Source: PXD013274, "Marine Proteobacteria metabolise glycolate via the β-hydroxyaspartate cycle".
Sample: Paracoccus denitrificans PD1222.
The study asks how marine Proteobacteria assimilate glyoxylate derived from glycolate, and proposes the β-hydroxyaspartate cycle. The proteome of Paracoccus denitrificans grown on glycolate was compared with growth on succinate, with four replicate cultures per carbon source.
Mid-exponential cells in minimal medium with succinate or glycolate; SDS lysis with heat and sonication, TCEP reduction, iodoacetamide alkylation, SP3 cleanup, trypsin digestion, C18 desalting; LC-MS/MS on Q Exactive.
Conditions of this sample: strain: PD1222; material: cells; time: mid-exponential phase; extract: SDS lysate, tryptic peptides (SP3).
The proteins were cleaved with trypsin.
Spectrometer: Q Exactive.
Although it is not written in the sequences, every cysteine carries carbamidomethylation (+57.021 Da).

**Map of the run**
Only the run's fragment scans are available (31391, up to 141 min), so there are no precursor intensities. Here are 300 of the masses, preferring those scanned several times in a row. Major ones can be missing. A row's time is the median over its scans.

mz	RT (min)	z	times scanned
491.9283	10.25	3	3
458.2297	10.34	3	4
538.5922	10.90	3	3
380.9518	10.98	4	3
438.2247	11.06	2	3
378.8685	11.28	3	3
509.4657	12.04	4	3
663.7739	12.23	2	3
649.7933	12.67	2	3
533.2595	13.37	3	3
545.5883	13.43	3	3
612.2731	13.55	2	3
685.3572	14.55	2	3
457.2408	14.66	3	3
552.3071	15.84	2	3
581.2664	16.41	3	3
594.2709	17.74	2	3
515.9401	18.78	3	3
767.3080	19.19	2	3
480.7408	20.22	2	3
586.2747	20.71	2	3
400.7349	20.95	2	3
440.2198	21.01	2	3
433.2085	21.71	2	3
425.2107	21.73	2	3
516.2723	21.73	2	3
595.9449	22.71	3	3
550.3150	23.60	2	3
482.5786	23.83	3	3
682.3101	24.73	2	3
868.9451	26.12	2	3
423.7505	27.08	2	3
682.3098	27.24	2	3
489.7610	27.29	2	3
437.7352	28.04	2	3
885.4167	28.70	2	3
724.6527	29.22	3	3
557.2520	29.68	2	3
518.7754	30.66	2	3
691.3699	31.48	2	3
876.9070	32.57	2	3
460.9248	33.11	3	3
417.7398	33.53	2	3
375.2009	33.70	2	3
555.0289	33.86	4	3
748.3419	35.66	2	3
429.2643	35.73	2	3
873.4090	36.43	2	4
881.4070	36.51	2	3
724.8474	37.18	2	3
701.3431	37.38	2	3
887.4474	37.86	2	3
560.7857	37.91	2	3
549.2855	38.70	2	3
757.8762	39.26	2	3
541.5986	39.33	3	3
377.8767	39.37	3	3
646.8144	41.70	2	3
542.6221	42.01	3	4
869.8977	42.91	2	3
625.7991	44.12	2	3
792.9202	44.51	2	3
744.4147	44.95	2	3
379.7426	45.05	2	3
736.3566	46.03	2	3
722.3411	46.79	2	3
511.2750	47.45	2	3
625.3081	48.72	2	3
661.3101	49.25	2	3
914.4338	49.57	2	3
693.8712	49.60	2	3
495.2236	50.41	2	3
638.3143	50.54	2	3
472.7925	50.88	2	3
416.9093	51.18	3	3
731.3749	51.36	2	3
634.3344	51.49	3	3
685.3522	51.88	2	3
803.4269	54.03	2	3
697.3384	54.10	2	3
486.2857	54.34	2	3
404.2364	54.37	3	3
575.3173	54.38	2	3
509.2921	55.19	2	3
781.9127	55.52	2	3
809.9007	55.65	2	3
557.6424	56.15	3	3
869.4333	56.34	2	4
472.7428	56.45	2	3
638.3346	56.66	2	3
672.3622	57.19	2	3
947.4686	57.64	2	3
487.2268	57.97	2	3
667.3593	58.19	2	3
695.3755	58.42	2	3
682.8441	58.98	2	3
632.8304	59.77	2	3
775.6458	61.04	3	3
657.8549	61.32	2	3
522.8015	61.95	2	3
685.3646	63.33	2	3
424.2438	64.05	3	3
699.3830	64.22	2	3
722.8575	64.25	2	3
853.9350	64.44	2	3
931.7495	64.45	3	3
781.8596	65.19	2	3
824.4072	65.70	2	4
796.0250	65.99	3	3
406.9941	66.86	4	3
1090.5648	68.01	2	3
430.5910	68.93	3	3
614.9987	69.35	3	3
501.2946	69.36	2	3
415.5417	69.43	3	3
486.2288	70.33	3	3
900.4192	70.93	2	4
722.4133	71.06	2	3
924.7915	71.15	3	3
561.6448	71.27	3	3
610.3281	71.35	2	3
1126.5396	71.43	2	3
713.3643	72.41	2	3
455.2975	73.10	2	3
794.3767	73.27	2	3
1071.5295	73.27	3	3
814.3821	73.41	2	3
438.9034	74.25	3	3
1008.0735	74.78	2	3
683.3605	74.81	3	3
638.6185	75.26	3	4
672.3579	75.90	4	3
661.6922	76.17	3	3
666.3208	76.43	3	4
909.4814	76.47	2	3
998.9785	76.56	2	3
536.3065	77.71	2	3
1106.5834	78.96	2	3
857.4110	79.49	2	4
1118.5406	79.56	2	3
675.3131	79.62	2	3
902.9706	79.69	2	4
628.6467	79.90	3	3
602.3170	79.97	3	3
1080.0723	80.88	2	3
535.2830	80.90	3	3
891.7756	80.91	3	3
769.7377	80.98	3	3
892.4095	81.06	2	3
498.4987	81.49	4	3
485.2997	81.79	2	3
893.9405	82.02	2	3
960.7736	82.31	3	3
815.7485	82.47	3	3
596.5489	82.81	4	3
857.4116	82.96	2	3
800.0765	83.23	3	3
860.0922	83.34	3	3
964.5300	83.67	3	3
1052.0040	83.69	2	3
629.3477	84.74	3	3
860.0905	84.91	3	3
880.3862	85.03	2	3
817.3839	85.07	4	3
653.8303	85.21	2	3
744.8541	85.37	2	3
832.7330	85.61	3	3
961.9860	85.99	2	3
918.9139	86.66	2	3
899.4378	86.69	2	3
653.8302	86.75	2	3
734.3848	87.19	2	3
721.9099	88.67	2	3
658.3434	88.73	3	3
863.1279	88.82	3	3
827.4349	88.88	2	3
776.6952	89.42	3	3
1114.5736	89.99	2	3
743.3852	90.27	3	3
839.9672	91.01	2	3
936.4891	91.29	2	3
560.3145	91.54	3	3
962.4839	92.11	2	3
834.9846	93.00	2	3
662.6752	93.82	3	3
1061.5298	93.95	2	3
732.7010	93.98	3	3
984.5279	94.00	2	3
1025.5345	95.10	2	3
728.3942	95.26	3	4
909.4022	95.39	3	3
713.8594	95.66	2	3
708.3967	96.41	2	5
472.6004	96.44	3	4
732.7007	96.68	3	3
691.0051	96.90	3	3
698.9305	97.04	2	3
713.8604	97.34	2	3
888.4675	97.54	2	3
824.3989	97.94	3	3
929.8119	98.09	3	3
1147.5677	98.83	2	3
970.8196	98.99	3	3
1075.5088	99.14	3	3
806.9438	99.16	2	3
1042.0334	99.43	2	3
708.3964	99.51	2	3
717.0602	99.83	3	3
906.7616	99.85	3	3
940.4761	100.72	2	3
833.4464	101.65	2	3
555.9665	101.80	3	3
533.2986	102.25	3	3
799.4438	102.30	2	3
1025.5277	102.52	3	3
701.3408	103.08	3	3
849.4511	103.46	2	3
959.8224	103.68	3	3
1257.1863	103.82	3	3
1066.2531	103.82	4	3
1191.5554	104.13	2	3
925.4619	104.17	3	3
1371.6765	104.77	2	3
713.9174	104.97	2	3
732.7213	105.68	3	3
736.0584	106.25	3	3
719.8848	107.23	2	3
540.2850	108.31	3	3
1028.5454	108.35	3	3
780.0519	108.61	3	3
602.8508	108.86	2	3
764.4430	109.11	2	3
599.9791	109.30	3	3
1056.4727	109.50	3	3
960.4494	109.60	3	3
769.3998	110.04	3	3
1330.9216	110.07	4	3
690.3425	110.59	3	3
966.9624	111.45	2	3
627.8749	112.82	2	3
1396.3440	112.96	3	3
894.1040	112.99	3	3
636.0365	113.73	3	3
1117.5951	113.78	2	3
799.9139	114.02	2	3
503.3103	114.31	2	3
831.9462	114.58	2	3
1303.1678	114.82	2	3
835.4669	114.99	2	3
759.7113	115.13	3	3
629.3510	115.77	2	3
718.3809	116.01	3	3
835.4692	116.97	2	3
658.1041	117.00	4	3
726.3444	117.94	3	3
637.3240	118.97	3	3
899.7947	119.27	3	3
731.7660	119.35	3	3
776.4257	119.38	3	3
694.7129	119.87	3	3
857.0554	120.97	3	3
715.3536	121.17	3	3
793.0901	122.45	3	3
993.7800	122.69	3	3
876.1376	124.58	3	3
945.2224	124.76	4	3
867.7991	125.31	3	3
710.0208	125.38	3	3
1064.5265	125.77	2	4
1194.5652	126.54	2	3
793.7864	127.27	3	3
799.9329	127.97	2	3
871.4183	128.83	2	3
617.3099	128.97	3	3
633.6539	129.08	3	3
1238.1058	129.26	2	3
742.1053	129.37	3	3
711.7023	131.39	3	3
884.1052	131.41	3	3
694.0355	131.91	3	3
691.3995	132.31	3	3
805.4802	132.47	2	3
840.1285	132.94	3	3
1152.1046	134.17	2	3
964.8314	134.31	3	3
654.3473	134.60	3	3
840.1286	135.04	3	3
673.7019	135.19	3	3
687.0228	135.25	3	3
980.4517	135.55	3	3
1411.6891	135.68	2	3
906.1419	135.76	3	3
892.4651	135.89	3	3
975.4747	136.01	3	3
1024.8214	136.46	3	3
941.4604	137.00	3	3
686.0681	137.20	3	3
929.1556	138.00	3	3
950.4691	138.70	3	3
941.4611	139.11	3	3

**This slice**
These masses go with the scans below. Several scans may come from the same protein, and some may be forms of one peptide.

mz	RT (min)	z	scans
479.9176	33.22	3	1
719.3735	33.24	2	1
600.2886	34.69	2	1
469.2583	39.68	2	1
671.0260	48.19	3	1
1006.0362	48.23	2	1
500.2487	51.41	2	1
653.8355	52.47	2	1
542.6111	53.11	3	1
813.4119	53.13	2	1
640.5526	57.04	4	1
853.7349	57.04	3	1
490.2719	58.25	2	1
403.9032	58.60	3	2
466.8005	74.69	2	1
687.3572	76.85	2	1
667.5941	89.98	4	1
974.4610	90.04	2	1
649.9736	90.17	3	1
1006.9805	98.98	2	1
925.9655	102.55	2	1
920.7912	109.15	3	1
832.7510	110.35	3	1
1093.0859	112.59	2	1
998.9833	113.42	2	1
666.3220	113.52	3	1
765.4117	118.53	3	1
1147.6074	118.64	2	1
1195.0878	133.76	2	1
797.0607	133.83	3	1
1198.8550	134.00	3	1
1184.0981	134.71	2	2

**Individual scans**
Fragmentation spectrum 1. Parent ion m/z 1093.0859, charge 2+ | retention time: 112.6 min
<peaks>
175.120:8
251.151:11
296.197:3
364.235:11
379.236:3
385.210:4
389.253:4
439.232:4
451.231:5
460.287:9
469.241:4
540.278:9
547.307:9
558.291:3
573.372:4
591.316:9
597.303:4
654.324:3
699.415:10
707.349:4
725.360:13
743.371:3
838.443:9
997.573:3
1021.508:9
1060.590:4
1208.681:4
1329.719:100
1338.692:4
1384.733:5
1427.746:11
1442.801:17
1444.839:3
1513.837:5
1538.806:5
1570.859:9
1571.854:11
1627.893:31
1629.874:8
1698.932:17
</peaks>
Ranking:
  GAGTSLAGGALPTADCVIIATLR	very strong
Peak annotations: {"y12": 1329.719, "y16": 1627.893, "y17": 1698.932, "y13": 1442.801, "b10-H2O": 725.360, "y15 M+1": 1571.854, "y15": 1570.859, "b7-H2O": 540.278, "b11-H2O": 838.443, "y4": 460.287, "y1": 175.120, "y14": 1513.837, "y9": 1060.590, "y5": 573.372, "b8-H2O": 597.303, "b6-H2O": 469.241, "y3": 389.253, "b10": 743.371, "b7": 558.291, "b9-H2O": 654.324}

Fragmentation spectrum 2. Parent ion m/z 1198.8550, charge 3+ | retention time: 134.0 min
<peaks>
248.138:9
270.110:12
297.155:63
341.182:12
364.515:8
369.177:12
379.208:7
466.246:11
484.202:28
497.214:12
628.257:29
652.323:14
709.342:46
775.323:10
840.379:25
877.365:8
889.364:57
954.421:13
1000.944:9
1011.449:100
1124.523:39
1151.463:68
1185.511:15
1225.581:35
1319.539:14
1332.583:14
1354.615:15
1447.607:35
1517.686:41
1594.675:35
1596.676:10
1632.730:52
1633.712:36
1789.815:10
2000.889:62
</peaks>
Ranking:
  FDPHMFDFNPAQFPDGVDYETLGNMGWSGFR	very strong
Peak annotations: {"y9": 1011.449, "b9": 1151.463, "internal PAQ": 297.155, "y18": 2000.889, "y14": 1632.730, "y6": 709.342, "y13": 1517.686, "y10": 1124.523, "b12": 1447.607, "y11": 1225.581, "b13": 1594.675, "b5": 628.257, "internal PDGVD": 484.202, "y7": 840.379, "b20^2": 1185.511, "y12": 1354.615, "b11": 1319.539, "y5": 652.323, "y8": 954.421, "internal PDGV": 369.177, "internal PDG": 270.110, "b4": 497.214, "y4": 466.246, "b6": 775.323, "y18^2": 1000.944, "y3": 379.208}

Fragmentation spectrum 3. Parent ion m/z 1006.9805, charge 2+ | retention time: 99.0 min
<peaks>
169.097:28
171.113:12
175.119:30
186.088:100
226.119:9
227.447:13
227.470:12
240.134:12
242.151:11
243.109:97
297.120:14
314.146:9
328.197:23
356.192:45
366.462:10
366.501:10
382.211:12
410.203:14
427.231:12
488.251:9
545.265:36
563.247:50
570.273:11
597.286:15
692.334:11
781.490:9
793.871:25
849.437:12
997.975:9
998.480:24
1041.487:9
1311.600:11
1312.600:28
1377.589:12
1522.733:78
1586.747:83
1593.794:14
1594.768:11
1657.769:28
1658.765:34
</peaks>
Ranking:
  NAGIAPLTSM[+15.9949]YWFGPTDR	very strong
Peak annotations: {"b2": 186.088, "b3": 243.109, "y13": 1586.747, "y13-CH4SO": 1522.733, "b4": 356.192, "y5": 545.265, "y14 M+1": 1658.765, "y1": 175.119, "internal AP": 169.097, "y11-CH4SO": 1312.600, "y14": 1657.769, "y13^2": 793.871, "parent-NH3^2": 998.480, "a4": 328.197, "b5-NH3": 410.203, "b5": 427.231, "internal GI": 171.113, "y6": 692.334, "internal AGI": 242.151, "y4": 488.251, "y8": 1041.487, "parent-H2O^2": 997.975}

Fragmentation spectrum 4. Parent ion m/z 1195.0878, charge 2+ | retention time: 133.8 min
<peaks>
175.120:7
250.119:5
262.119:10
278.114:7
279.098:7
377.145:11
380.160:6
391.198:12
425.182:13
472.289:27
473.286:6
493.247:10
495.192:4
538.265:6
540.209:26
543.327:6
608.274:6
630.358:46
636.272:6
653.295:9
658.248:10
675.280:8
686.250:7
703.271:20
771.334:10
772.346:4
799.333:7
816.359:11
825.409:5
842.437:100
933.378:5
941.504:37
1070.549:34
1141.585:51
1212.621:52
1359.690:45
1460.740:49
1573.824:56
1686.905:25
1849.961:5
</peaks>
Ranking:
  YDFNYILTFAAEVPDSAPISR	very strong
Peak annotations: {"y8": 842.437, "y15": 1573.824, "y12": 1212.621, "y11": 1141.585, "y14": 1460.740, "y6": 630.358, "y13": 1359.690, "y9": 941.504, "y10": 1070.549, "y4": 472.289, "b4": 540.209, "y16": 1686.905, "b5": 703.271, "internal FNY": 425.182, "internal NYI": 391.198, "b6": 816.359, "internal DFN": 377.145, "internal FN": 262.119, "a5": 675.280, "b6-NH3": 799.333, "y1": 175.120, "b2": 279.098, "internal NY": 278.114, "b5-NH3": 686.250, "internal FNYI": 538.265, "y5": 543.327, "internal NY-CO": 250.119, "y17": 1849.961, "y8-NH3": 825.409}

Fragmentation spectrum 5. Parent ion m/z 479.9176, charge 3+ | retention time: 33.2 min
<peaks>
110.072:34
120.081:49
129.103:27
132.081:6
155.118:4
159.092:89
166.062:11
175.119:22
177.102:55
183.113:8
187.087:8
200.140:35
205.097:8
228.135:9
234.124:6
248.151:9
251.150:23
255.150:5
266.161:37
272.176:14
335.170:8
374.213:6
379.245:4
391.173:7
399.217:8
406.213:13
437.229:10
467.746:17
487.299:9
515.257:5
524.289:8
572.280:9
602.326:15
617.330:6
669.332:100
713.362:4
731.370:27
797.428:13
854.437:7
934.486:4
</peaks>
Ranking:
  GFWIHKPGPQDR	very strong
Peak annotations: {"y6": 669.332, "immonium W": 159.092, "a2": 177.102, "immonium F": 120.081, "internal HK": 266.161, "immonium H": 110.072, "internal IH": 251.150, "y1": 175.119, "y8^2": 467.746, "y7": 797.428, "internal WIH": 437.229, "y5": 572.280, "y6^2": 335.170, "y7^2": 399.217, "y9^2": 524.289, "b2-H2O": 187.087, "b2": 205.097, "b3": 391.173, "y10^2": 617.330, "y4": 515.257, "internal IHK": 379.245, "y8": 934.486}
Probably co-isolated: NLEDLAQR [z=2] - b2 228.135, y3 374.213, y4 487.299, y5 602.326, y6 731.370

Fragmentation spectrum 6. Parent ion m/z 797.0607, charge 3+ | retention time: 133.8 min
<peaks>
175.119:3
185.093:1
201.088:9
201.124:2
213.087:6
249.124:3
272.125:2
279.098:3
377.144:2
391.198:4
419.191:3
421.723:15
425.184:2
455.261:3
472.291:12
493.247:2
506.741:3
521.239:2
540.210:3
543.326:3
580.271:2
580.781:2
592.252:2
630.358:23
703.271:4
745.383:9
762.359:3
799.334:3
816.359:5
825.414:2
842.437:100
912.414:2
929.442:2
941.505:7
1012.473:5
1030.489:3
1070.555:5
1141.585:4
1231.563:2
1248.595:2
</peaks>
The same neutral mass as scan 4, in a different charge state and at about the same time. Shared peaks include scan 4's y1, y4, y5, y6, y8, y9, y10 and y11.
Ranking:
  YDFNYILTFAAEVPDSAPISR	very strong
Peak annotations: {"y8": 842.437, "y6": 630.358, "y8^2": 421.723, "y4": 472.291, "internal AE": 201.088, "y7": 745.383, "y9": 941.505, "internal PD": 213.087, "b8-H2O": 1012.473, "y10": 1070.555, "b6": 816.359, "b5": 703.271, "internal NYI": 391.198, "y11": 1141.585, "b6-NH3": 799.334, "y5": 543.326, "b2": 279.098, "b4": 540.210, "y1": 175.119, "b8": 1030.489, "y4-NH3": 455.261, "internal TF": 249.124, "internal FAAE": 419.191, "b10-NH3": 1231.563, "internal FNY": 425.184, "internal AAE": 272.125, "b7": 929.442, "internal IS": 201.124, "b10": 1248.595, "y8-NH3": 825.414, "b7-NH3": 912.414, "internal DFN": 377.144, "internal PD-CO": 185.093}

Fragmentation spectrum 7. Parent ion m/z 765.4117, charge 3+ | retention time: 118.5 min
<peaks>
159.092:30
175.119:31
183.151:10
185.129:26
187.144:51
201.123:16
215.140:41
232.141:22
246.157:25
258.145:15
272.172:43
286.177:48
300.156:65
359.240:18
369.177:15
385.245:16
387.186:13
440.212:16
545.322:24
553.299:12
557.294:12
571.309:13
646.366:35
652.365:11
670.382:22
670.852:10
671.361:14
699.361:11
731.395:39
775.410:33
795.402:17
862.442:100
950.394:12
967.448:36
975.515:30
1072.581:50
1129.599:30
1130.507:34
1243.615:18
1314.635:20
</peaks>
Ranking:
  LADLSAVLNGPNGPLSETWIAR	very strong
Peak annotations: {"y7": 862.442, "b3": 300.156, "y9": 1072.581, "y5": 646.366, "y6": 775.410, "y1": 175.119, "y10": 1129.599, "immonium W": 159.092, "b2": 185.129, "y2": 246.157, "y4": 545.322, "b7": 670.382, "y3": 359.240, "internal LS": 201.123, "internal SAV": 258.145, "b6": 571.309, "internal ADLS": 387.186, "b6-H2O": 553.299, "y13^2": 699.361, "b7-H2O": 652.365, "y12^2": 670.852}

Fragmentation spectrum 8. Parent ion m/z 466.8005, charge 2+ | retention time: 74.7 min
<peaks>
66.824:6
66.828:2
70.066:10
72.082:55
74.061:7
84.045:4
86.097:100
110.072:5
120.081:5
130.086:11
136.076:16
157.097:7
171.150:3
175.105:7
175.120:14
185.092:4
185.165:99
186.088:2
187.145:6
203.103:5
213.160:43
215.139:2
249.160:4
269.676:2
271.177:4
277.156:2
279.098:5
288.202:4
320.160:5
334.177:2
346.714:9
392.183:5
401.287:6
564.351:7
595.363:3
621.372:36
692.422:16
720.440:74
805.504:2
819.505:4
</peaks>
Ranking:
  LVVGYILR	very strong
Peak annotations: {"immonium L/I": 86.097, "a2": 185.165, "y6": 720.440, "immonium V": 72.082, "b2": 213.160, "y5": 621.372, "immonium Y": 136.076, "y1": 175.120, "y4": 564.351, "internal VG": 157.097, "y3": 401.287, "internal VGY": 320.160, "y7": 819.505, "y2-NH3": 271.177, "internal YI-CO": 249.160, "y2": 288.202, "internal GYI": 334.177, "internal YI": 277.156}

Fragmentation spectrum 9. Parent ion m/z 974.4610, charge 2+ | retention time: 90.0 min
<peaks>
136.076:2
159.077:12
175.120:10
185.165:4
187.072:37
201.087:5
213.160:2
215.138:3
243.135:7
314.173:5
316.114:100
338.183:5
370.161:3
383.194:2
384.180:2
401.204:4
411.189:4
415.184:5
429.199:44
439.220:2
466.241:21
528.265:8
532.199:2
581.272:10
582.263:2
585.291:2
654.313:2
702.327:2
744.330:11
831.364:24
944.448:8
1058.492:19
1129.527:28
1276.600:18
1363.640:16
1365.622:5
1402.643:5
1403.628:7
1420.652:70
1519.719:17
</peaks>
Ranking:
  DAELVGSFANLSYDQYR	very strong
Peak annotations: {"b3": 316.114, "y12": 1420.652, "b4": 429.199, "b2": 187.072, "y9": 1129.527, "y6": 831.364, "y3": 466.241, "y8": 1058.492, "y10": 1276.600, "y13": 1519.719, "y11": 1363.640, "a2": 159.077, "y5": 744.330, "y1": 175.120, "y4": 581.272, "y7": 944.448, "b5": 528.265, "internal EL": 243.135, "y12-NH3": 1403.628, "y2": 338.183, "internal AE": 201.087, "internal AEL": 314.173, "y12-H2O": 1402.643, "a4": 401.204, "b4-H2O": 411.189, "internal LV-CO": 185.165, "internal EL-CO": 215.138, "b7-H2O": 654.313, "b6": 585.291, "immonium Y": 136.076, "internal LV": 213.160}

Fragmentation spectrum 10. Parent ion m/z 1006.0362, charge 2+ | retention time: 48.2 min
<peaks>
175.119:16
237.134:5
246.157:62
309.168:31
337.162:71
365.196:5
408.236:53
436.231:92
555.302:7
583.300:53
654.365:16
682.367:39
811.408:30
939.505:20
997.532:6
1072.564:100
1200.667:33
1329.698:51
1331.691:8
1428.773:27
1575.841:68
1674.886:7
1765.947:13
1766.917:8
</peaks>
Ranking:
  AGAHVFVEKPLATTVEDAR	strong
Peak annotations: {"y10": 1072.564, "b5": 436.231, "b4": 337.162, "y14": 1575.841, "y2": 246.157, "a5": 408.236, "b6": 583.300, "y12": 1329.698, "b7": 682.367, "y11": 1200.667, "a4": 309.168, "b8": 811.408, "y13": 1428.773, "b9": 939.505, "y1": 175.119, "a6": 555.302, "internal GAHV": 365.196, "internal HV": 237.134}

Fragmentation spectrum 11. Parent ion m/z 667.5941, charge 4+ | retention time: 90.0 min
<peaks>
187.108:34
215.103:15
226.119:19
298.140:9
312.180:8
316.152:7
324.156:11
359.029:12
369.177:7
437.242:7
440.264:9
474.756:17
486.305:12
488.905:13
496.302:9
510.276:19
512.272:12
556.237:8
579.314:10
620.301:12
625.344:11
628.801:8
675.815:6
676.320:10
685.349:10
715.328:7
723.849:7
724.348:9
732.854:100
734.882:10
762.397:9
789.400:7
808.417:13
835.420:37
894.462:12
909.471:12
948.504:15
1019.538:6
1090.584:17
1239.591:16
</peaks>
Ranking:
  SPVDLPPELAAIPQSQDFHEALHR	strong
Peak annotations: {"y12^2": 732.854, "b8": 835.420, "internal VD-CO": 187.108, "internal PQ": 226.119, "b11": 1090.584, "y10": 1239.591, "b9": 948.504, "internal VD": 215.103, "y12^3": 488.905, "b5": 512.272, "y10^2": 620.301, "y7": 909.471, "internal PPE": 324.156, "y5": 625.344, "internal PPELAA": 579.314, "y11-NH3^2 M+1": 676.320, "y4": 496.302, "y12-NH3^2": 724.348, "y6": 762.397, "y2": 312.180, "internal PQSQD": 556.237, "y12-H2O^2": 723.849, "y13^2": 789.400, "internal LPPE": 437.242, "y11-NH3^2": 675.815, "b10": 1019.538}

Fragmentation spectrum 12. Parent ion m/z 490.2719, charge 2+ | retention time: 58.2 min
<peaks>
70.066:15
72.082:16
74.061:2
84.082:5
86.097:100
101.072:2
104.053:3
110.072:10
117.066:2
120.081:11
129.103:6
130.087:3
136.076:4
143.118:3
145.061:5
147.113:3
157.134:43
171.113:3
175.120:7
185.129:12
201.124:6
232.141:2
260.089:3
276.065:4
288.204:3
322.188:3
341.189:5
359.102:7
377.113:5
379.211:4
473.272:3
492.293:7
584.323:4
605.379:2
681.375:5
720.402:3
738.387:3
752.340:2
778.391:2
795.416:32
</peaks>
Ranking:
  ALGGPYVFR	very strong
Peak annotations: {"immonium L/I": 86.097, "a2": 157.134, "y7": 795.416, "immonium V": 72.082, "immonium P": 70.066, "b2": 185.129, "immonium F": 120.081, "y1": 175.120, "y5": 681.375, "y5^2": 341.189, "immonium Y": 136.076, "y4": 584.323, "internal LG": 171.113, "internal LG-CO": 143.118, "y2": 322.188, "y7-NH3": 778.391}

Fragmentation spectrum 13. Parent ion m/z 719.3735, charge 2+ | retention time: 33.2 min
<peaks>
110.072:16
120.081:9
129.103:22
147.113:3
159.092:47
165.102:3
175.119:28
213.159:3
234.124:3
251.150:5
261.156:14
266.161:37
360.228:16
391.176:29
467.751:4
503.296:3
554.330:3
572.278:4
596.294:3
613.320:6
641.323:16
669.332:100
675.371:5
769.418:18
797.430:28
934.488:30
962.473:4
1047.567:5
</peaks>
Same neutral mass as scan 5, at another charge and at about the same time. The peaks in common include scan 5's b3, y1, y5, y6, y7, y8 and y8^2.
Ranking:
  GFWIHKPGPQDR	very strong
Peak annotations: {"y6": 669.332, "immonium W": 159.092, "internal HK": 266.161, "y8": 934.488, "b3": 391.176, "y1": 175.119, "y7": 797.430, "b6": 769.418, "b5": 641.323, "immonium H": 110.072, "immonium F": 120.081, "y9": 1047.567, "internal IH": 251.150, "y5": 572.278, "y8^2": 467.751}

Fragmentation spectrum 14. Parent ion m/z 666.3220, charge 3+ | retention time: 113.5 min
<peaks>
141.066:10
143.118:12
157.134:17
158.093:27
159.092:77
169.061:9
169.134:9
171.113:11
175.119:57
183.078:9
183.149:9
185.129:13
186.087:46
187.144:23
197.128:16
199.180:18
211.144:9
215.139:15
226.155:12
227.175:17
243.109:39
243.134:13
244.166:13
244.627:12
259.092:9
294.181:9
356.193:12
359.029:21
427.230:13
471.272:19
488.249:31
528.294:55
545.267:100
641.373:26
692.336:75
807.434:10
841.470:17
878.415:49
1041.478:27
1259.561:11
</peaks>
Against scan 3, the neutral mass is about 16.00 Da lighter. Shared peaks include scan 3's b3, b4, b5, y1, y4, y5, y6 and y8.
Ranking:
  NAGIAPLTSMYWFGPTDR	very strong
Peak annotations: {"y5": 545.267, "immonium W": 159.092, "y6": 692.336, "y1": 175.119, "y7": 878.415, "b2": 186.087, "b3": 243.109, "y4": 488.249, "a2": 158.093, "y8": 1041.478, "internal LT-CO": 187.144, "internal IA-CO": 157.134, "internal LT-H2O": 197.128, "internal LT": 215.139, "b5": 427.230, "internal IA": 185.129, "b4": 356.193, "y4^2": 244.627, "internal GI-CO": 143.118, "internal GI": 171.113, "y10": 1259.561, "b9-H2O": 807.434, "b2-NH3": 169.061, "internal PL": 211.144, "internal PL-CO": 183.149}

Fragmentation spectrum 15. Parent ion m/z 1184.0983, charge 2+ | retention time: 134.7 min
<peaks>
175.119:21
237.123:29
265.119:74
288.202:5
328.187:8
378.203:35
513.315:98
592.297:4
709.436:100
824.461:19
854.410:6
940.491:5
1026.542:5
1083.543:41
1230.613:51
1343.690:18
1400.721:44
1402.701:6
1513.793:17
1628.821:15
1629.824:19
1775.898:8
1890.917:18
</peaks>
Ranking:
  TYIVDFDLGLFGSDDPVPQLR	very strong
Peak annotations: {"y6": 709.436, "y4": 513.315, "b2": 265.119, "y11": 1230.613, "y13": 1400.721, "y10": 1083.543, "b3": 378.203, "a2": 237.123, "y1": 175.119, "y15 M+1": 1629.824, "y7": 824.461, "y17": 1890.917, "y12": 1343.690, "y14": 1513.793, "y15": 1628.821, "internal IVD": 328.187, "y16": 1775.898, "y2": 288.202, "b5": 592.297}

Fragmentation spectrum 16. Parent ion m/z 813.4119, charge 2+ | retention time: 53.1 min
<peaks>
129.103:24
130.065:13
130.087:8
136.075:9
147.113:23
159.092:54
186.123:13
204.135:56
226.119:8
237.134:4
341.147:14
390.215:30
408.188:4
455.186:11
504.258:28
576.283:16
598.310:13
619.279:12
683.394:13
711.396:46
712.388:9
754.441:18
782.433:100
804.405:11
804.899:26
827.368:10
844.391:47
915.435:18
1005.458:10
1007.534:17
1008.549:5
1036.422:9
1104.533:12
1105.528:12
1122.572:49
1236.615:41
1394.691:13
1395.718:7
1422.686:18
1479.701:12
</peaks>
Ranking:
  RPSAWIAPQDNWGK	very strong
Peak annotations: {"b7": 782.433, "y2": 204.135, "immonium W": 159.092, "b10": 1122.572, "y7": 844.391, "b6": 711.396, "b11": 1236.615, "y3": 390.215, "y4": 504.258, "parent-NH3^2": 804.899, "y1-H2O": 129.103, "y1": 147.113, "a7": 754.441, "b12": 1422.686, "y8": 915.435, "b9": 1007.534, "internal PQD": 341.147, "y2-H2O": 186.123, "a12": 1394.691, "b5": 598.310, "b13": 1479.701, "y5": 619.279, "internal PQDN": 455.186, "parent-H2O^2": 804.405, "y7-NH3": 827.368, "internal PQ": 226.119, "y1-NH3": 130.087, "b2-NH3": 237.134}

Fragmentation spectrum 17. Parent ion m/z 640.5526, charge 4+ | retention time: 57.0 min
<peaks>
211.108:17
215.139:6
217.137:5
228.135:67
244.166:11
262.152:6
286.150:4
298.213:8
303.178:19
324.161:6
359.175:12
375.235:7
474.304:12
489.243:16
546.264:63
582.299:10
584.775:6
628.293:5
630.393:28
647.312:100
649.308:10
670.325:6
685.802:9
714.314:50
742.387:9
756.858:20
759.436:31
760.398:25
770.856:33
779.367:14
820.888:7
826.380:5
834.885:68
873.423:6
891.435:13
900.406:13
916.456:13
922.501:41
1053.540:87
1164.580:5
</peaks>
Ranking:
  VDDYRPAVHDSDGLQMLTGGEQR	very strong
Peak annotations: {"y6": 647.312, "b15^2": 834.885, "y5": 546.264, "b13^2": 714.314, "b14^2": 770.856, "y7": 760.398, "y2": 303.178, "y4": 489.243, "b8": 916.456, "y8": 891.435, "b16^2": 900.406, "b12^2": 685.802, "y7-H2O": 742.387, "b10^2": 584.775, "y6^2": 324.161, "y8-H2O": 873.423, "internal LT": 215.139, "b11^2": 628.293, "b15-NH3^2": 826.380, "y2-NH3": 286.150}
Probably co-isolated: VQMYEGVVISR [z=2] - b2 228.135, y2 262.152, b3 359.175, y3 375.235, y4 474.304, y6 630.393, y7 759.436, y8 922.501, y9 1053.540

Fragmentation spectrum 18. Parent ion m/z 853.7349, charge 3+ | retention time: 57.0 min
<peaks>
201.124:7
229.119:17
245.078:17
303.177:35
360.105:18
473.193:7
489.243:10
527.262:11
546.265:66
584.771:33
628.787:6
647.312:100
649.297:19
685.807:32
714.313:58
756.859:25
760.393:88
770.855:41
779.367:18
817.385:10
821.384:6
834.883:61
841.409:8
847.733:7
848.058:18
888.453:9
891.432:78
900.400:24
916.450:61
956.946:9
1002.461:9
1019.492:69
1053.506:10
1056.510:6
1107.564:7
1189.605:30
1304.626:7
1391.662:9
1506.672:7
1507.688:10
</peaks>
Same neutral mass as scan 17, at another charge and at about the same time. Recurring here: that scan's b15^2, b16^2, y2, y4, y5, y6, y7 and y8.
Ranking:
  VDDYRPAVHDSDGLQMLTGGEQR	very strong
Peak annotations: {"y6": 647.312, "y7": 760.393, "y8": 891.432, "y9": 1019.492, "y5": 546.265, "b8": 916.450, "b15^2": 834.883, "b13^2": 714.313, "b14^2": 770.855, "y2": 303.177, "b10^2": 584.771, "b12^2": 685.807, "y11": 1189.605, "b16^2": 900.400, "b5": 649.297, "parent-NH3^3": 848.058, "b9^2": 527.262, "b7": 817.385, "y14 M+1": 1507.688, "b9": 1053.506, "y4": 489.243, "y9-NH3": 1002.461, "a8": 888.453, "b17^2": 956.946, "y13": 1391.662, "y12": 1304.626, "parent-H2O^3": 847.733, "y14": 1506.672}

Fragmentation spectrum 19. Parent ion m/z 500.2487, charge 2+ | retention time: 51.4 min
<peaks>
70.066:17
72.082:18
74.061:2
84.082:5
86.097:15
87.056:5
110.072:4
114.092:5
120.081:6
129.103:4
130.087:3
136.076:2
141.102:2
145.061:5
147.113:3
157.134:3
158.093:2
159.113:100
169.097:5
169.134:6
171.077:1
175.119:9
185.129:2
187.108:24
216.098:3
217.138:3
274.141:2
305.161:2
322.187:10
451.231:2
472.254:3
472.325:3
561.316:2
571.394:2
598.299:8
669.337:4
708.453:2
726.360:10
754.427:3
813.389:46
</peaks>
Ranking:
  SVSGAFEFR	very strong
Peak annotations: {"a2": 159.113, "y7": 813.389, "b2": 187.108, "immonium V": 72.082, "y2": 322.187, "y6": 726.360, "y1": 175.119, "y4": 598.299, "immonium F": 120.081, "internal SG": 145.061, "b2-H2O": 169.097, "y5": 669.337, "internal SGA": 216.098, "y3": 451.231, "y1-NH3": 158.093, "y2-NH3": 305.161, "b3": 274.141}

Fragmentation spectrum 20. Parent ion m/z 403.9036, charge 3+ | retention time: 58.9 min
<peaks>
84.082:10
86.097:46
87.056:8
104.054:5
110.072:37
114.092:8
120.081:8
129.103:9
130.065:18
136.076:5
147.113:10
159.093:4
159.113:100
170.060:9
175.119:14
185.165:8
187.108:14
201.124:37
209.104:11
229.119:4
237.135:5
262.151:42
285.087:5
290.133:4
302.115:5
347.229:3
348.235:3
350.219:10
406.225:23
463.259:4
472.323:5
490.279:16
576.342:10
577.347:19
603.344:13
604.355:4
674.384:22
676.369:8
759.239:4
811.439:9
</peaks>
Ranking:
  SVLVHALLDSR	very strong
Peak annotations: {"a2": 159.113, "immonium L/I": 86.097, "y2": 262.151, "internal LD-CO": 201.124, "immonium H": 110.072, "y7^2": 406.225, "y6": 674.384, "y1": 175.119, "b2": 187.108, "y5": 603.344, "internal HA": 209.104, "internal LVH": 350.219, "y7": 811.439, "internal VH": 237.135, "internal LD": 229.119}

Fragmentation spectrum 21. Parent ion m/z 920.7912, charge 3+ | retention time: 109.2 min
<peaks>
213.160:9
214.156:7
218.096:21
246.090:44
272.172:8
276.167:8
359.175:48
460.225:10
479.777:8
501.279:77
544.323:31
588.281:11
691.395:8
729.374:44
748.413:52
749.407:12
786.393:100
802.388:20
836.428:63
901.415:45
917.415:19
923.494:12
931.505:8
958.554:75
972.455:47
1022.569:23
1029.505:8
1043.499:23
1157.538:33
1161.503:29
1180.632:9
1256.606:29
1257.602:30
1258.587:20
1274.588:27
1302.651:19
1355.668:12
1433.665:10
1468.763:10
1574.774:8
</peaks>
Ranking:
  VLSGHSTLQVSAFMDNDPLGFGLAQR	strong
Peak annotations: {"y9": 958.554, "y7": 748.413, "y5": 544.323, "b10": 1022.569, "y12": 1302.651, "b9": 923.494, "y13": 1433.665, "b2": 213.160, "b12": 1180.632, "y6": 691.395, "y9^2": 479.777}
Probably co-isolated: NMITGAAQM[+15.9949]DGAILVVNAADGPMPQTR [z=3] - b2 246.090, y2 276.167, b3 359.175, b4 460.225, y4 501.279, b6 588.281, y6 729.374, y7 786.393, y9 972.455, y10 1043.499, y11 1157.538, y12 1256.606, y14 1468.763

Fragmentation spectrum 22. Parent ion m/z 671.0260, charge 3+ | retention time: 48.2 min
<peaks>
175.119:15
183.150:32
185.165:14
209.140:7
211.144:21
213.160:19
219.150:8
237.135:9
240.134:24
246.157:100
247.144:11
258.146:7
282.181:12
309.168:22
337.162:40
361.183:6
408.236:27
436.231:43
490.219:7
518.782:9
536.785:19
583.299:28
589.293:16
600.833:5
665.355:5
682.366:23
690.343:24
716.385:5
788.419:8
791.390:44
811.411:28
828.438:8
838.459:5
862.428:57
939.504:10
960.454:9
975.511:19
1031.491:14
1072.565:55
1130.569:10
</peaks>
The same neutral mass as scan 10, at another charge and at about the same time. The peaks in common include that scan's b5, b6, b7, b8, b9, y1, y2 and y10.
Ranking:
  AGAHVFVEKPLATTVEDAR	very strong
Peak annotations: {"y2": 246.157, "y8": 862.428, "y10": 1072.565, "y7": 791.390, "b5": 436.231, "b4": 337.162, "internal PL-CO": 183.150, "b8": 811.411, "b6": 583.299, "a5": 408.236, "y6": 690.343, "internal EK-H2O": 240.134, "b7": 682.366, "a4": 309.168, "internal PL": 211.144, "y9": 975.511, "y10^2": 536.785, "y5": 589.293, "y1": 175.119, "internal PLA": 282.181, "internal VF": 247.144, "b9": 939.504, "b10^2": 518.782, "internal HV": 237.135, "y14^2": 788.419, "internal VF-CO": 219.150, "internal EK": 258.146, "internal HV-CO": 209.140, "y3": 361.183, "y11^2": 600.833, "y12^2": 665.355}

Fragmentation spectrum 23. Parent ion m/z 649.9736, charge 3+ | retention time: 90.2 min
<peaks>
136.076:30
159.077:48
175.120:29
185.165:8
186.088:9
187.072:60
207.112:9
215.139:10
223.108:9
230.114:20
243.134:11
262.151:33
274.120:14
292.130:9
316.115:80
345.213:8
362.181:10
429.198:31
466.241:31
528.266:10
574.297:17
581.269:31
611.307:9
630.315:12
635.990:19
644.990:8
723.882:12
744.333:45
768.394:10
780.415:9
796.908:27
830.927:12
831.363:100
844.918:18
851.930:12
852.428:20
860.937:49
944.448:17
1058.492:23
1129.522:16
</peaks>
Same neutral mass as scan 9, at another charge and at about the same time. Recurring here: scan 9's y1, y3, y4, y5, y6, y7, y8 and y9.
Ranking:
  DAELVGSFANLSYDQYR	very strong
Peak annotations: {"y6": 831.363, "b3": 316.115, "b2": 187.072, "a2": 159.077, "y5": 744.333, "b4": 429.198, "y4": 581.269, "y3": 466.241, "immonium Y": 136.076, "y1": 175.120, "y8": 1058.492, "y7": 944.448, "y9": 1129.522, "internal EL": 243.134, "b5": 528.266, "internal EL-CO": 215.139, "internal AN": 186.088, "internal QY": 292.130}

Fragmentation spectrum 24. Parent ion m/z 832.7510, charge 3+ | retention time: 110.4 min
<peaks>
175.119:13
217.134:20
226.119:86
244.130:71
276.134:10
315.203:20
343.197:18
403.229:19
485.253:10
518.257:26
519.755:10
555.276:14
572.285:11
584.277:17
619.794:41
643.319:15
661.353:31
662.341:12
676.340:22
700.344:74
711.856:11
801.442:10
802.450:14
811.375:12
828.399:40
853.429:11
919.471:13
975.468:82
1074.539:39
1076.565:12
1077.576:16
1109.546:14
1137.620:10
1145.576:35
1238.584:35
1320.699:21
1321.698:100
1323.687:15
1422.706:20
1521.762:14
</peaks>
Ranking:
  APLNRPDVMDEIAVFQGASYFR	very strong
Peak annotations: {"y8": 975.468, "y6": 700.344, "b11^2": 619.794, "y7": 828.399, "y9": 1074.539, "y10": 1145.576, "b11": 1238.584, "b12^2": 676.340, "b13": 1422.706, "y5": 643.319, "b10^2": 555.276, "b14": 1521.762, "b10": 1109.546, "y1": 175.119, "y7-NH3": 811.375, "y4": 572.285, "b13^2": 711.856, "internal FQ": 276.134, "y3": 485.253}
Probably co-isolated: GSVVPFFQGLIDQGAK [z=2] - b3 244.130, b4 343.197, y4 403.229, y5 518.257, b9 919.471, y12 1320.699

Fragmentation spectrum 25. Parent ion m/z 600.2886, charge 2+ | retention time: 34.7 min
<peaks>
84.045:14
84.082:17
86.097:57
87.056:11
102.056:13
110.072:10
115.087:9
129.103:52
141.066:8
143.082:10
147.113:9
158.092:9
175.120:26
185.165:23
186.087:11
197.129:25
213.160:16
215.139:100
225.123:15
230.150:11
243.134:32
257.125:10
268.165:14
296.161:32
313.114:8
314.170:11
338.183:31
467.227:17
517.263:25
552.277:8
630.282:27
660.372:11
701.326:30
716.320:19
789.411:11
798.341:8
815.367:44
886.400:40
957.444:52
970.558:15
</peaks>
Ranking:
  ELAANAYEYR	very strong
Peak annotations: {"a2": 215.139, "immonium L/I": 86.097, "y8": 957.444, "y6": 815.367, "y7": 886.400, "b3-H2O": 296.161, "b2": 243.134, "y2": 338.183, "y5": 701.326, "y4": 630.282, "y1": 175.120, "b7-NH3": 716.320, "y3": 467.227, "b2-H2O": 225.123, "immonium E-H2O": 84.045, "a1": 102.056, "internal AN": 186.087, "b3": 314.170, "immonium N": 87.056, "internal AAN": 257.125, "internal AA": 143.082, "y1-NH3": 158.092, "internal AA-CO": 115.087, "b6-H2O": 552.277, "y6-NH3": 798.341}

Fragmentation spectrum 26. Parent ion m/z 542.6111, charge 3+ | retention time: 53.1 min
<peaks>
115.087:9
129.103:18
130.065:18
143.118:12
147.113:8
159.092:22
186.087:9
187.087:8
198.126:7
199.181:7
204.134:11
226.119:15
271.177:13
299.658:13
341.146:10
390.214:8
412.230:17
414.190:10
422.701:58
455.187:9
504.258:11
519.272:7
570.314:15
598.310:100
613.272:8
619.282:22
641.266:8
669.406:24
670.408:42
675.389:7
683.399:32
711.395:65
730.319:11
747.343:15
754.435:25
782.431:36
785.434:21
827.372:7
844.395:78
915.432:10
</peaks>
Same neutral mass as scan 16, at another charge and at about the same time. Recurring here: scan 16's b7, y1, y2, y3, y4, y5, y7 and y8.
Ranking:
  RPSAWIAPQDNWGK	very strong
Peak annotations: {"b5": 598.310, "y7": 844.395, "b6": 711.395, "y7^2": 422.701, "b7": 782.431, "a6": 683.399, "a7": 754.435, "y5": 619.282, "immonium W": 159.092, "y1-H2O": 129.103, "b4": 412.230, "y6": 747.343, "a5": 570.314, "internal PQ": 226.119, "b5^2": 299.658, "y4": 504.258, "y6-NH3": 730.319, "y2": 204.134, "y8": 915.432, "y7-NH3^2": 414.190, "internal PQD": 341.146, "internal PQDN": 455.187, "y1": 147.113, "y3": 390.214, "internal PQDNW": 641.266, "internal PQ-CO": 198.126, "y7-NH3": 827.372}

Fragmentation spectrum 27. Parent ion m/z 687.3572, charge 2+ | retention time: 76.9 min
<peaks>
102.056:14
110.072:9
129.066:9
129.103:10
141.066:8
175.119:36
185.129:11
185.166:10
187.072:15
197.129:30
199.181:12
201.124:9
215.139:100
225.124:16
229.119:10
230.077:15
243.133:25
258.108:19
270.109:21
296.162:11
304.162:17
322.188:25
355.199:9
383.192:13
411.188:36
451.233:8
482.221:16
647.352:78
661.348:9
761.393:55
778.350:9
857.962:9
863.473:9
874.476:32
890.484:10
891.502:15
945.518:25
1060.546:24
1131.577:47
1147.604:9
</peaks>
Ranking:
  EIADALNPVEFR	very strong
Peak annotations: {"a2": 215.139, "y5": 647.352, "y6": 761.393, "y10": 1131.577, "b4-H2O": 411.188, "y1": 175.119, "y7": 874.476, "internal PV": 197.129, "y2": 322.188, "y8": 945.518, "b2": 243.133, "y9": 1060.546, "internal ADA": 258.108, "b5-H2O": 482.221, "b2-H2O": 225.124, "internal AD": 187.072, "a1": 102.056, "internal IA": 185.129, "b3-H2O": 296.162, "internal VE": 229.119, "internal VE-CO": 201.124, "y3": 451.233}

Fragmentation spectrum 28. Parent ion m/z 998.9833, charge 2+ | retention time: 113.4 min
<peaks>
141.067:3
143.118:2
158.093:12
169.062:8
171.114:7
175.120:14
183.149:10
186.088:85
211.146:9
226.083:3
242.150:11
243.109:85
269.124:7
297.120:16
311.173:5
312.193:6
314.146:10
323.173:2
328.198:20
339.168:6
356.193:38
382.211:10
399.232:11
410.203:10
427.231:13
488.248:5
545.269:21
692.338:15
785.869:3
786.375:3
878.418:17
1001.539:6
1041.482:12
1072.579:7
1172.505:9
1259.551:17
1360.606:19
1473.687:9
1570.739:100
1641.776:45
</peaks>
The same neutral mass as scan 14, at another charge and at about the same time. Recurring here: scan 14's b5, y1, y4, y5, y6, y7, y8 and y10.
Ranking:
  NAGIAPLTSMYWFGPTDR	very strong
Peak annotations: {"y13": 1570.739, "b2": 186.088, "b3": 243.109, "y14": 1641.776, "b4": 356.193, "y5": 545.269, "a4": 328.198, "y11": 1360.606, "y7": 878.418, "y10": 1259.551, "y6": 692.338, "y1": 175.120, "b5": 427.231, "a2": 158.093, "y8": 1041.482, "internal AGI": 242.150, "a5": 399.232, "b5-NH3": 410.203, "internal PL-CO": 183.149, "y12": 1473.687, "internal PL": 211.146, "b2-NH3": 169.062, "internal GI": 171.114, "internal PLT": 312.193, "b4-NH3": 339.168, "y4": 488.248, "y13^2 M+1": 786.375, "y13^2": 785.869, "b3-NH3": 226.083, "internal GI-CO": 143.118}

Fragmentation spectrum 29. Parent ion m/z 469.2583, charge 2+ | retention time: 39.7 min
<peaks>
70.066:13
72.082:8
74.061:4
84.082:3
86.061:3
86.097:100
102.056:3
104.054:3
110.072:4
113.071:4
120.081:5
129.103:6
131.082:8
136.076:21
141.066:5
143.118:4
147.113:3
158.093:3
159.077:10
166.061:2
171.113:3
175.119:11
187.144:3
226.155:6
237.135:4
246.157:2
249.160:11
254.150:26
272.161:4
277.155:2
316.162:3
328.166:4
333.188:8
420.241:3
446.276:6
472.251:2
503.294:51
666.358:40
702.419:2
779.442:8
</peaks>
Ranking:
  GTLYGLSAR	very strong
Peak annotations: {"immonium L/I": 86.097, "y5": 503.294, "y6": 666.358, "b3-H2O": 254.150, "immonium Y": 136.076, "internal LY-CO": 249.160, "y1": 175.119, "b2": 159.077, "y3": 333.188, "y7": 779.442, "a2": 131.082, "y4": 446.276, "b2-H2O": 141.066, "immonium T": 74.061, "internal GL-CO": 143.118, "b3": 272.161, "y1-NH3": 158.093, "y3-NH3": 316.162, "internal GL": 171.113, "internal LY": 277.155, "y2": 246.157}

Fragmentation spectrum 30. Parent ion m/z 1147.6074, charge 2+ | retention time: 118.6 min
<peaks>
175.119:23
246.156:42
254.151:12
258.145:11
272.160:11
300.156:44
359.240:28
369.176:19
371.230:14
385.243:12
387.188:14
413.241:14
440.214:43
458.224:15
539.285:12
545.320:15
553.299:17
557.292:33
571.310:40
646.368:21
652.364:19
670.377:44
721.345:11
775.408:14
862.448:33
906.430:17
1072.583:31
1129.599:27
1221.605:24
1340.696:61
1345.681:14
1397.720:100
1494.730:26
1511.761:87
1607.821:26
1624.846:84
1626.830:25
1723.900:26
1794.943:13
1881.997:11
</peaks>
Same neutral mass as scan 7, at another charge and at about the same time. The peaks in common include scan 7's y2, y3, y4, y5, y6, y7, y9 and y10.
Ranking:
  LADLSAVLNGPNGPLSETWIAR	very strong
Peak annotations: {"y13": 1397.720, "y14": 1511.761, "y15": 1624.846, "y12": 1340.696, "b3": 300.156, "b7": 670.377, "y2": 246.156, "b6": 571.310, "y7": 862.448, "y9": 1072.583, "y3": 359.240, "y10": 1129.599, "y15-NH3": 1607.821, "y16": 1723.900, "y14-NH3": 1494.730, "y1": 175.119, "y5": 646.368, "b7-H2O": 652.364, "b6-H2O": 553.299, "y4": 545.320, "b4": 413.241, "internal LSAV": 371.230, "internal ADLS": 387.188, "y6": 775.408, "y17": 1794.943, "a4": 385.243, "internal SAV": 258.145, "y18": 1881.997, "a3": 272.160}

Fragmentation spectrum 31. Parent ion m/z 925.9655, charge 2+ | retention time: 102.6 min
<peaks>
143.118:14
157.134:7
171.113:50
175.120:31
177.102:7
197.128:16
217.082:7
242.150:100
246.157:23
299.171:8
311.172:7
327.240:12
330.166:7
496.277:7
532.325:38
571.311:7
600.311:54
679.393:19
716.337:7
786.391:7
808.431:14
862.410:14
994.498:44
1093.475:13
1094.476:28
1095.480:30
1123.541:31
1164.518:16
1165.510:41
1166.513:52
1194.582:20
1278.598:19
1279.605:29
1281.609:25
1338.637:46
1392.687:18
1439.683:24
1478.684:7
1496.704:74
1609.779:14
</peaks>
Ranking:
  GLAIGTGSAEGEEFPLFR	very strong
Peak annotations: {"b3": 242.150, "y14": 1496.704, "b2": 171.113, "y12": 1338.637, "y8": 994.498, "y4": 532.325, "y1": 175.120, "y9": 1123.541, "y11": 1281.609, "y13": 1439.683, "y10": 1194.582, "y5": 679.393, "a2": 143.118, "y15": 1609.779, "y6": 808.431, "y14-H2O": 1478.684}
Probably co-isolated: AAVSELLACAFDGPAEAR [z=2] - y2 246.157, b6 571.311, y6 600.311, y8 862.410, y10 1093.475, y11 1164.518

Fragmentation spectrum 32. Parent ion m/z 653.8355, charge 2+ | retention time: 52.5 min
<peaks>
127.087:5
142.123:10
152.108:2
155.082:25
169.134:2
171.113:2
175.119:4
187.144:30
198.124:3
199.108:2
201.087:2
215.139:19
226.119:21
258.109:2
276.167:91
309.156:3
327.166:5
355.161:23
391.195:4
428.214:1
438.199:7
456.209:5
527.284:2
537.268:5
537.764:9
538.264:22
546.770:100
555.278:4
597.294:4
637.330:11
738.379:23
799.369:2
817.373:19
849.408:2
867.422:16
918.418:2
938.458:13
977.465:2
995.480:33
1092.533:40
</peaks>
Ranking:
  ITPGAETVFDTR	very strong
Peak annotations: {"y10^2": 546.770, "y2": 276.167, "y10": 1092.533, "y9": 995.480, "a2": 187.144, "internal PG": 155.082, "internal PGAE": 355.161, "y6": 738.379, "y4": 538.264, "internal PGA": 226.119, "b2": 215.139, "y7": 867.422, "y8": 938.458, "y5": 637.330, "y10-H2O^2": 537.764, "internal TPGA": 327.166, "internal PGAET": 456.209, "internal PG-CO": 127.087, "y11^2": 597.294, "internal PGAETV": 555.278, "y3": 391.195, "y1": 175.119, "y9-H2O": 977.465, "internal TP-CO": 171.113, "internal AE": 201.087, "internal GAE": 258.109, "internal TP": 199.108, "y7-H2O": 849.408}

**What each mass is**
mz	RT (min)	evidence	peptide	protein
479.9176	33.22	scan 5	GFWIHKPGPQDR	Glucans biosynthesis protein G (A1B1M5)
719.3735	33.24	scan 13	GFWIHKPGPQDR	Glucans biosynthesis protein G (A1B1M5)
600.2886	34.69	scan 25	ELAANAYEYR	Glucans biosynthesis protein G (A1B1M5)
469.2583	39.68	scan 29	GTLYGLSAR	Glucans biosynthesis protein G (A1B1M5)
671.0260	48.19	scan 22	AGAHVFVEKPLATTVEDAR	Oxidoreductase domain protein (A1B697)
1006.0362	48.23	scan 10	AGAHVFVEKPLATTVEDAR	Oxidoreductase domain protein (A1B697)
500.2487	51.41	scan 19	SVSGAFEFR	Glucans biosynthesis protein G (A1B1M5)
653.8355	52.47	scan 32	ITPGAETVFDTR	Glucans biosynthesis protein G (A1B1M5)
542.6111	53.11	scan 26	RPSAWIAPQDNWGK	Glucans biosynthesis protein G (A1B1M5)
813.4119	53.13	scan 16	RPSAWIAPQDNWGK	Glucans biosynthesis protein G (A1B1M5)
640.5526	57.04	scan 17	VDDYRPAVHDSDGLQMLTGGEQR	Glucans biosynthesis protein G (A1B1M5)
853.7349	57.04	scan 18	VDDYRPAVHDSDGLQMLTGGEQR	Glucans biosynthesis protein G (A1B1M5)
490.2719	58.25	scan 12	ALGGPYVFR	Oxidoreductase domain protein (A1B697)
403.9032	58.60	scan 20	SVLVHALLDSR	Glucans biosynthesis protein G (A1B1M5)
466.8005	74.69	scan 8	LVVGYILR	Oxidoreductase domain protein (A1B697)
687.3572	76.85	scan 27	EIADALNPVEFR	FAD linked oxidase domain protein (A1BAB9)
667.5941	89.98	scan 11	SPVDLPPELAAIPQSQDFHEALHR	Oxidoreductase domain protein (A1B697)
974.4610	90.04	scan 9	DAELVGSFANLSYDQYR	Glucans biosynthesis protein G (A1B1M5)
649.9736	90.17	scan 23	DAELVGSFANLSYDQYR	Glucans biosynthesis protein G (A1B1M5)
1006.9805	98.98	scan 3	NAGIAPLTSM[+15.9949]YWFGPTDR	Glucans biosynthesis protein G (A1B1M5)
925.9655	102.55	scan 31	GLAIGTGSAEGEEFPLFR	Glucans biosynthesis protein G (A1B1M5)
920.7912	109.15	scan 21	VLSGHSTLQVSAFMDNDPLGFGLAQR	Glucans biosynthesis protein G (A1B1M5)
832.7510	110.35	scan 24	APLNRPDVMDEIAVFQGASYFR	Glucans biosynthesis protein G (A1B1M5)
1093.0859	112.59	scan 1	GAGTSLAGGALPTADCVIIATLR	FAD linked oxidase domain protein (A1BAB9)
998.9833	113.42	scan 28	NAGIAPLTSMYWFGPTDR	Glucans biosynthesis protein G (A1B1M5)
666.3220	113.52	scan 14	NAGIAPLTSMYWFGPTDR	Glucans biosynthesis protein G (A1B1M5)
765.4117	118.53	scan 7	LADLSAVLNGPNGPLSETWIAR	Glucans biosynthesis protein G (A1B1M5)
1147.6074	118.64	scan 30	LADLSAVLNGPNGPLSETWIAR	Glucans biosynthesis protein G (A1B1M5)
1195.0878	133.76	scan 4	YDFNYILTFAAEVPDSAPISR	Glucans biosynthesis protein G (A1B1M5)
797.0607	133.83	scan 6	YDFNYILTFAAEVPDSAPISR	Glucans biosynthesis protein G (A1B1M5)
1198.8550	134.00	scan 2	FDPHMFDFNPAQFPDGVDYETLGNMGWSGFR	Glucans biosynthesis protein G (A1B1M5)
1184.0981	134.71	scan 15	TYIVDFDLGLFGSDDPVPQLR	Glucans biosynthesis protein G (A1B1M5)

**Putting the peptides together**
- Scans 1 and 27: 2 peptides of FAD linked oxidase domain protein (Pden_4399, A1BAB9). These scans cover residues 85-107 and 309-320 of its 484 residues.
- Scans 2, 3, 4, 5, 6, 7, 9, 13, 14, 15, 16, 17, 18, 19, 20, 21, 23, 24, 25, 26, 28, 29, 30, 31 and 32: 17 peptides of Glucans biosynthesis protein G (Pden_1314, A1B1M5). These scans cover residues 69-95, 142-172, 175-196, 201-271, 282-299, 302-324, 328-353, 370-383, 417-437, 454-474 and 507-528 of its 532 residues.
- Scans 8, 10, 11, 12 and 22: 4 peptides of Oxidoreductase domain protein (Pden_2957, A1B697). These scans cover residues 34-57, 82-100, 113-120 and 134-142 of its 341 residues.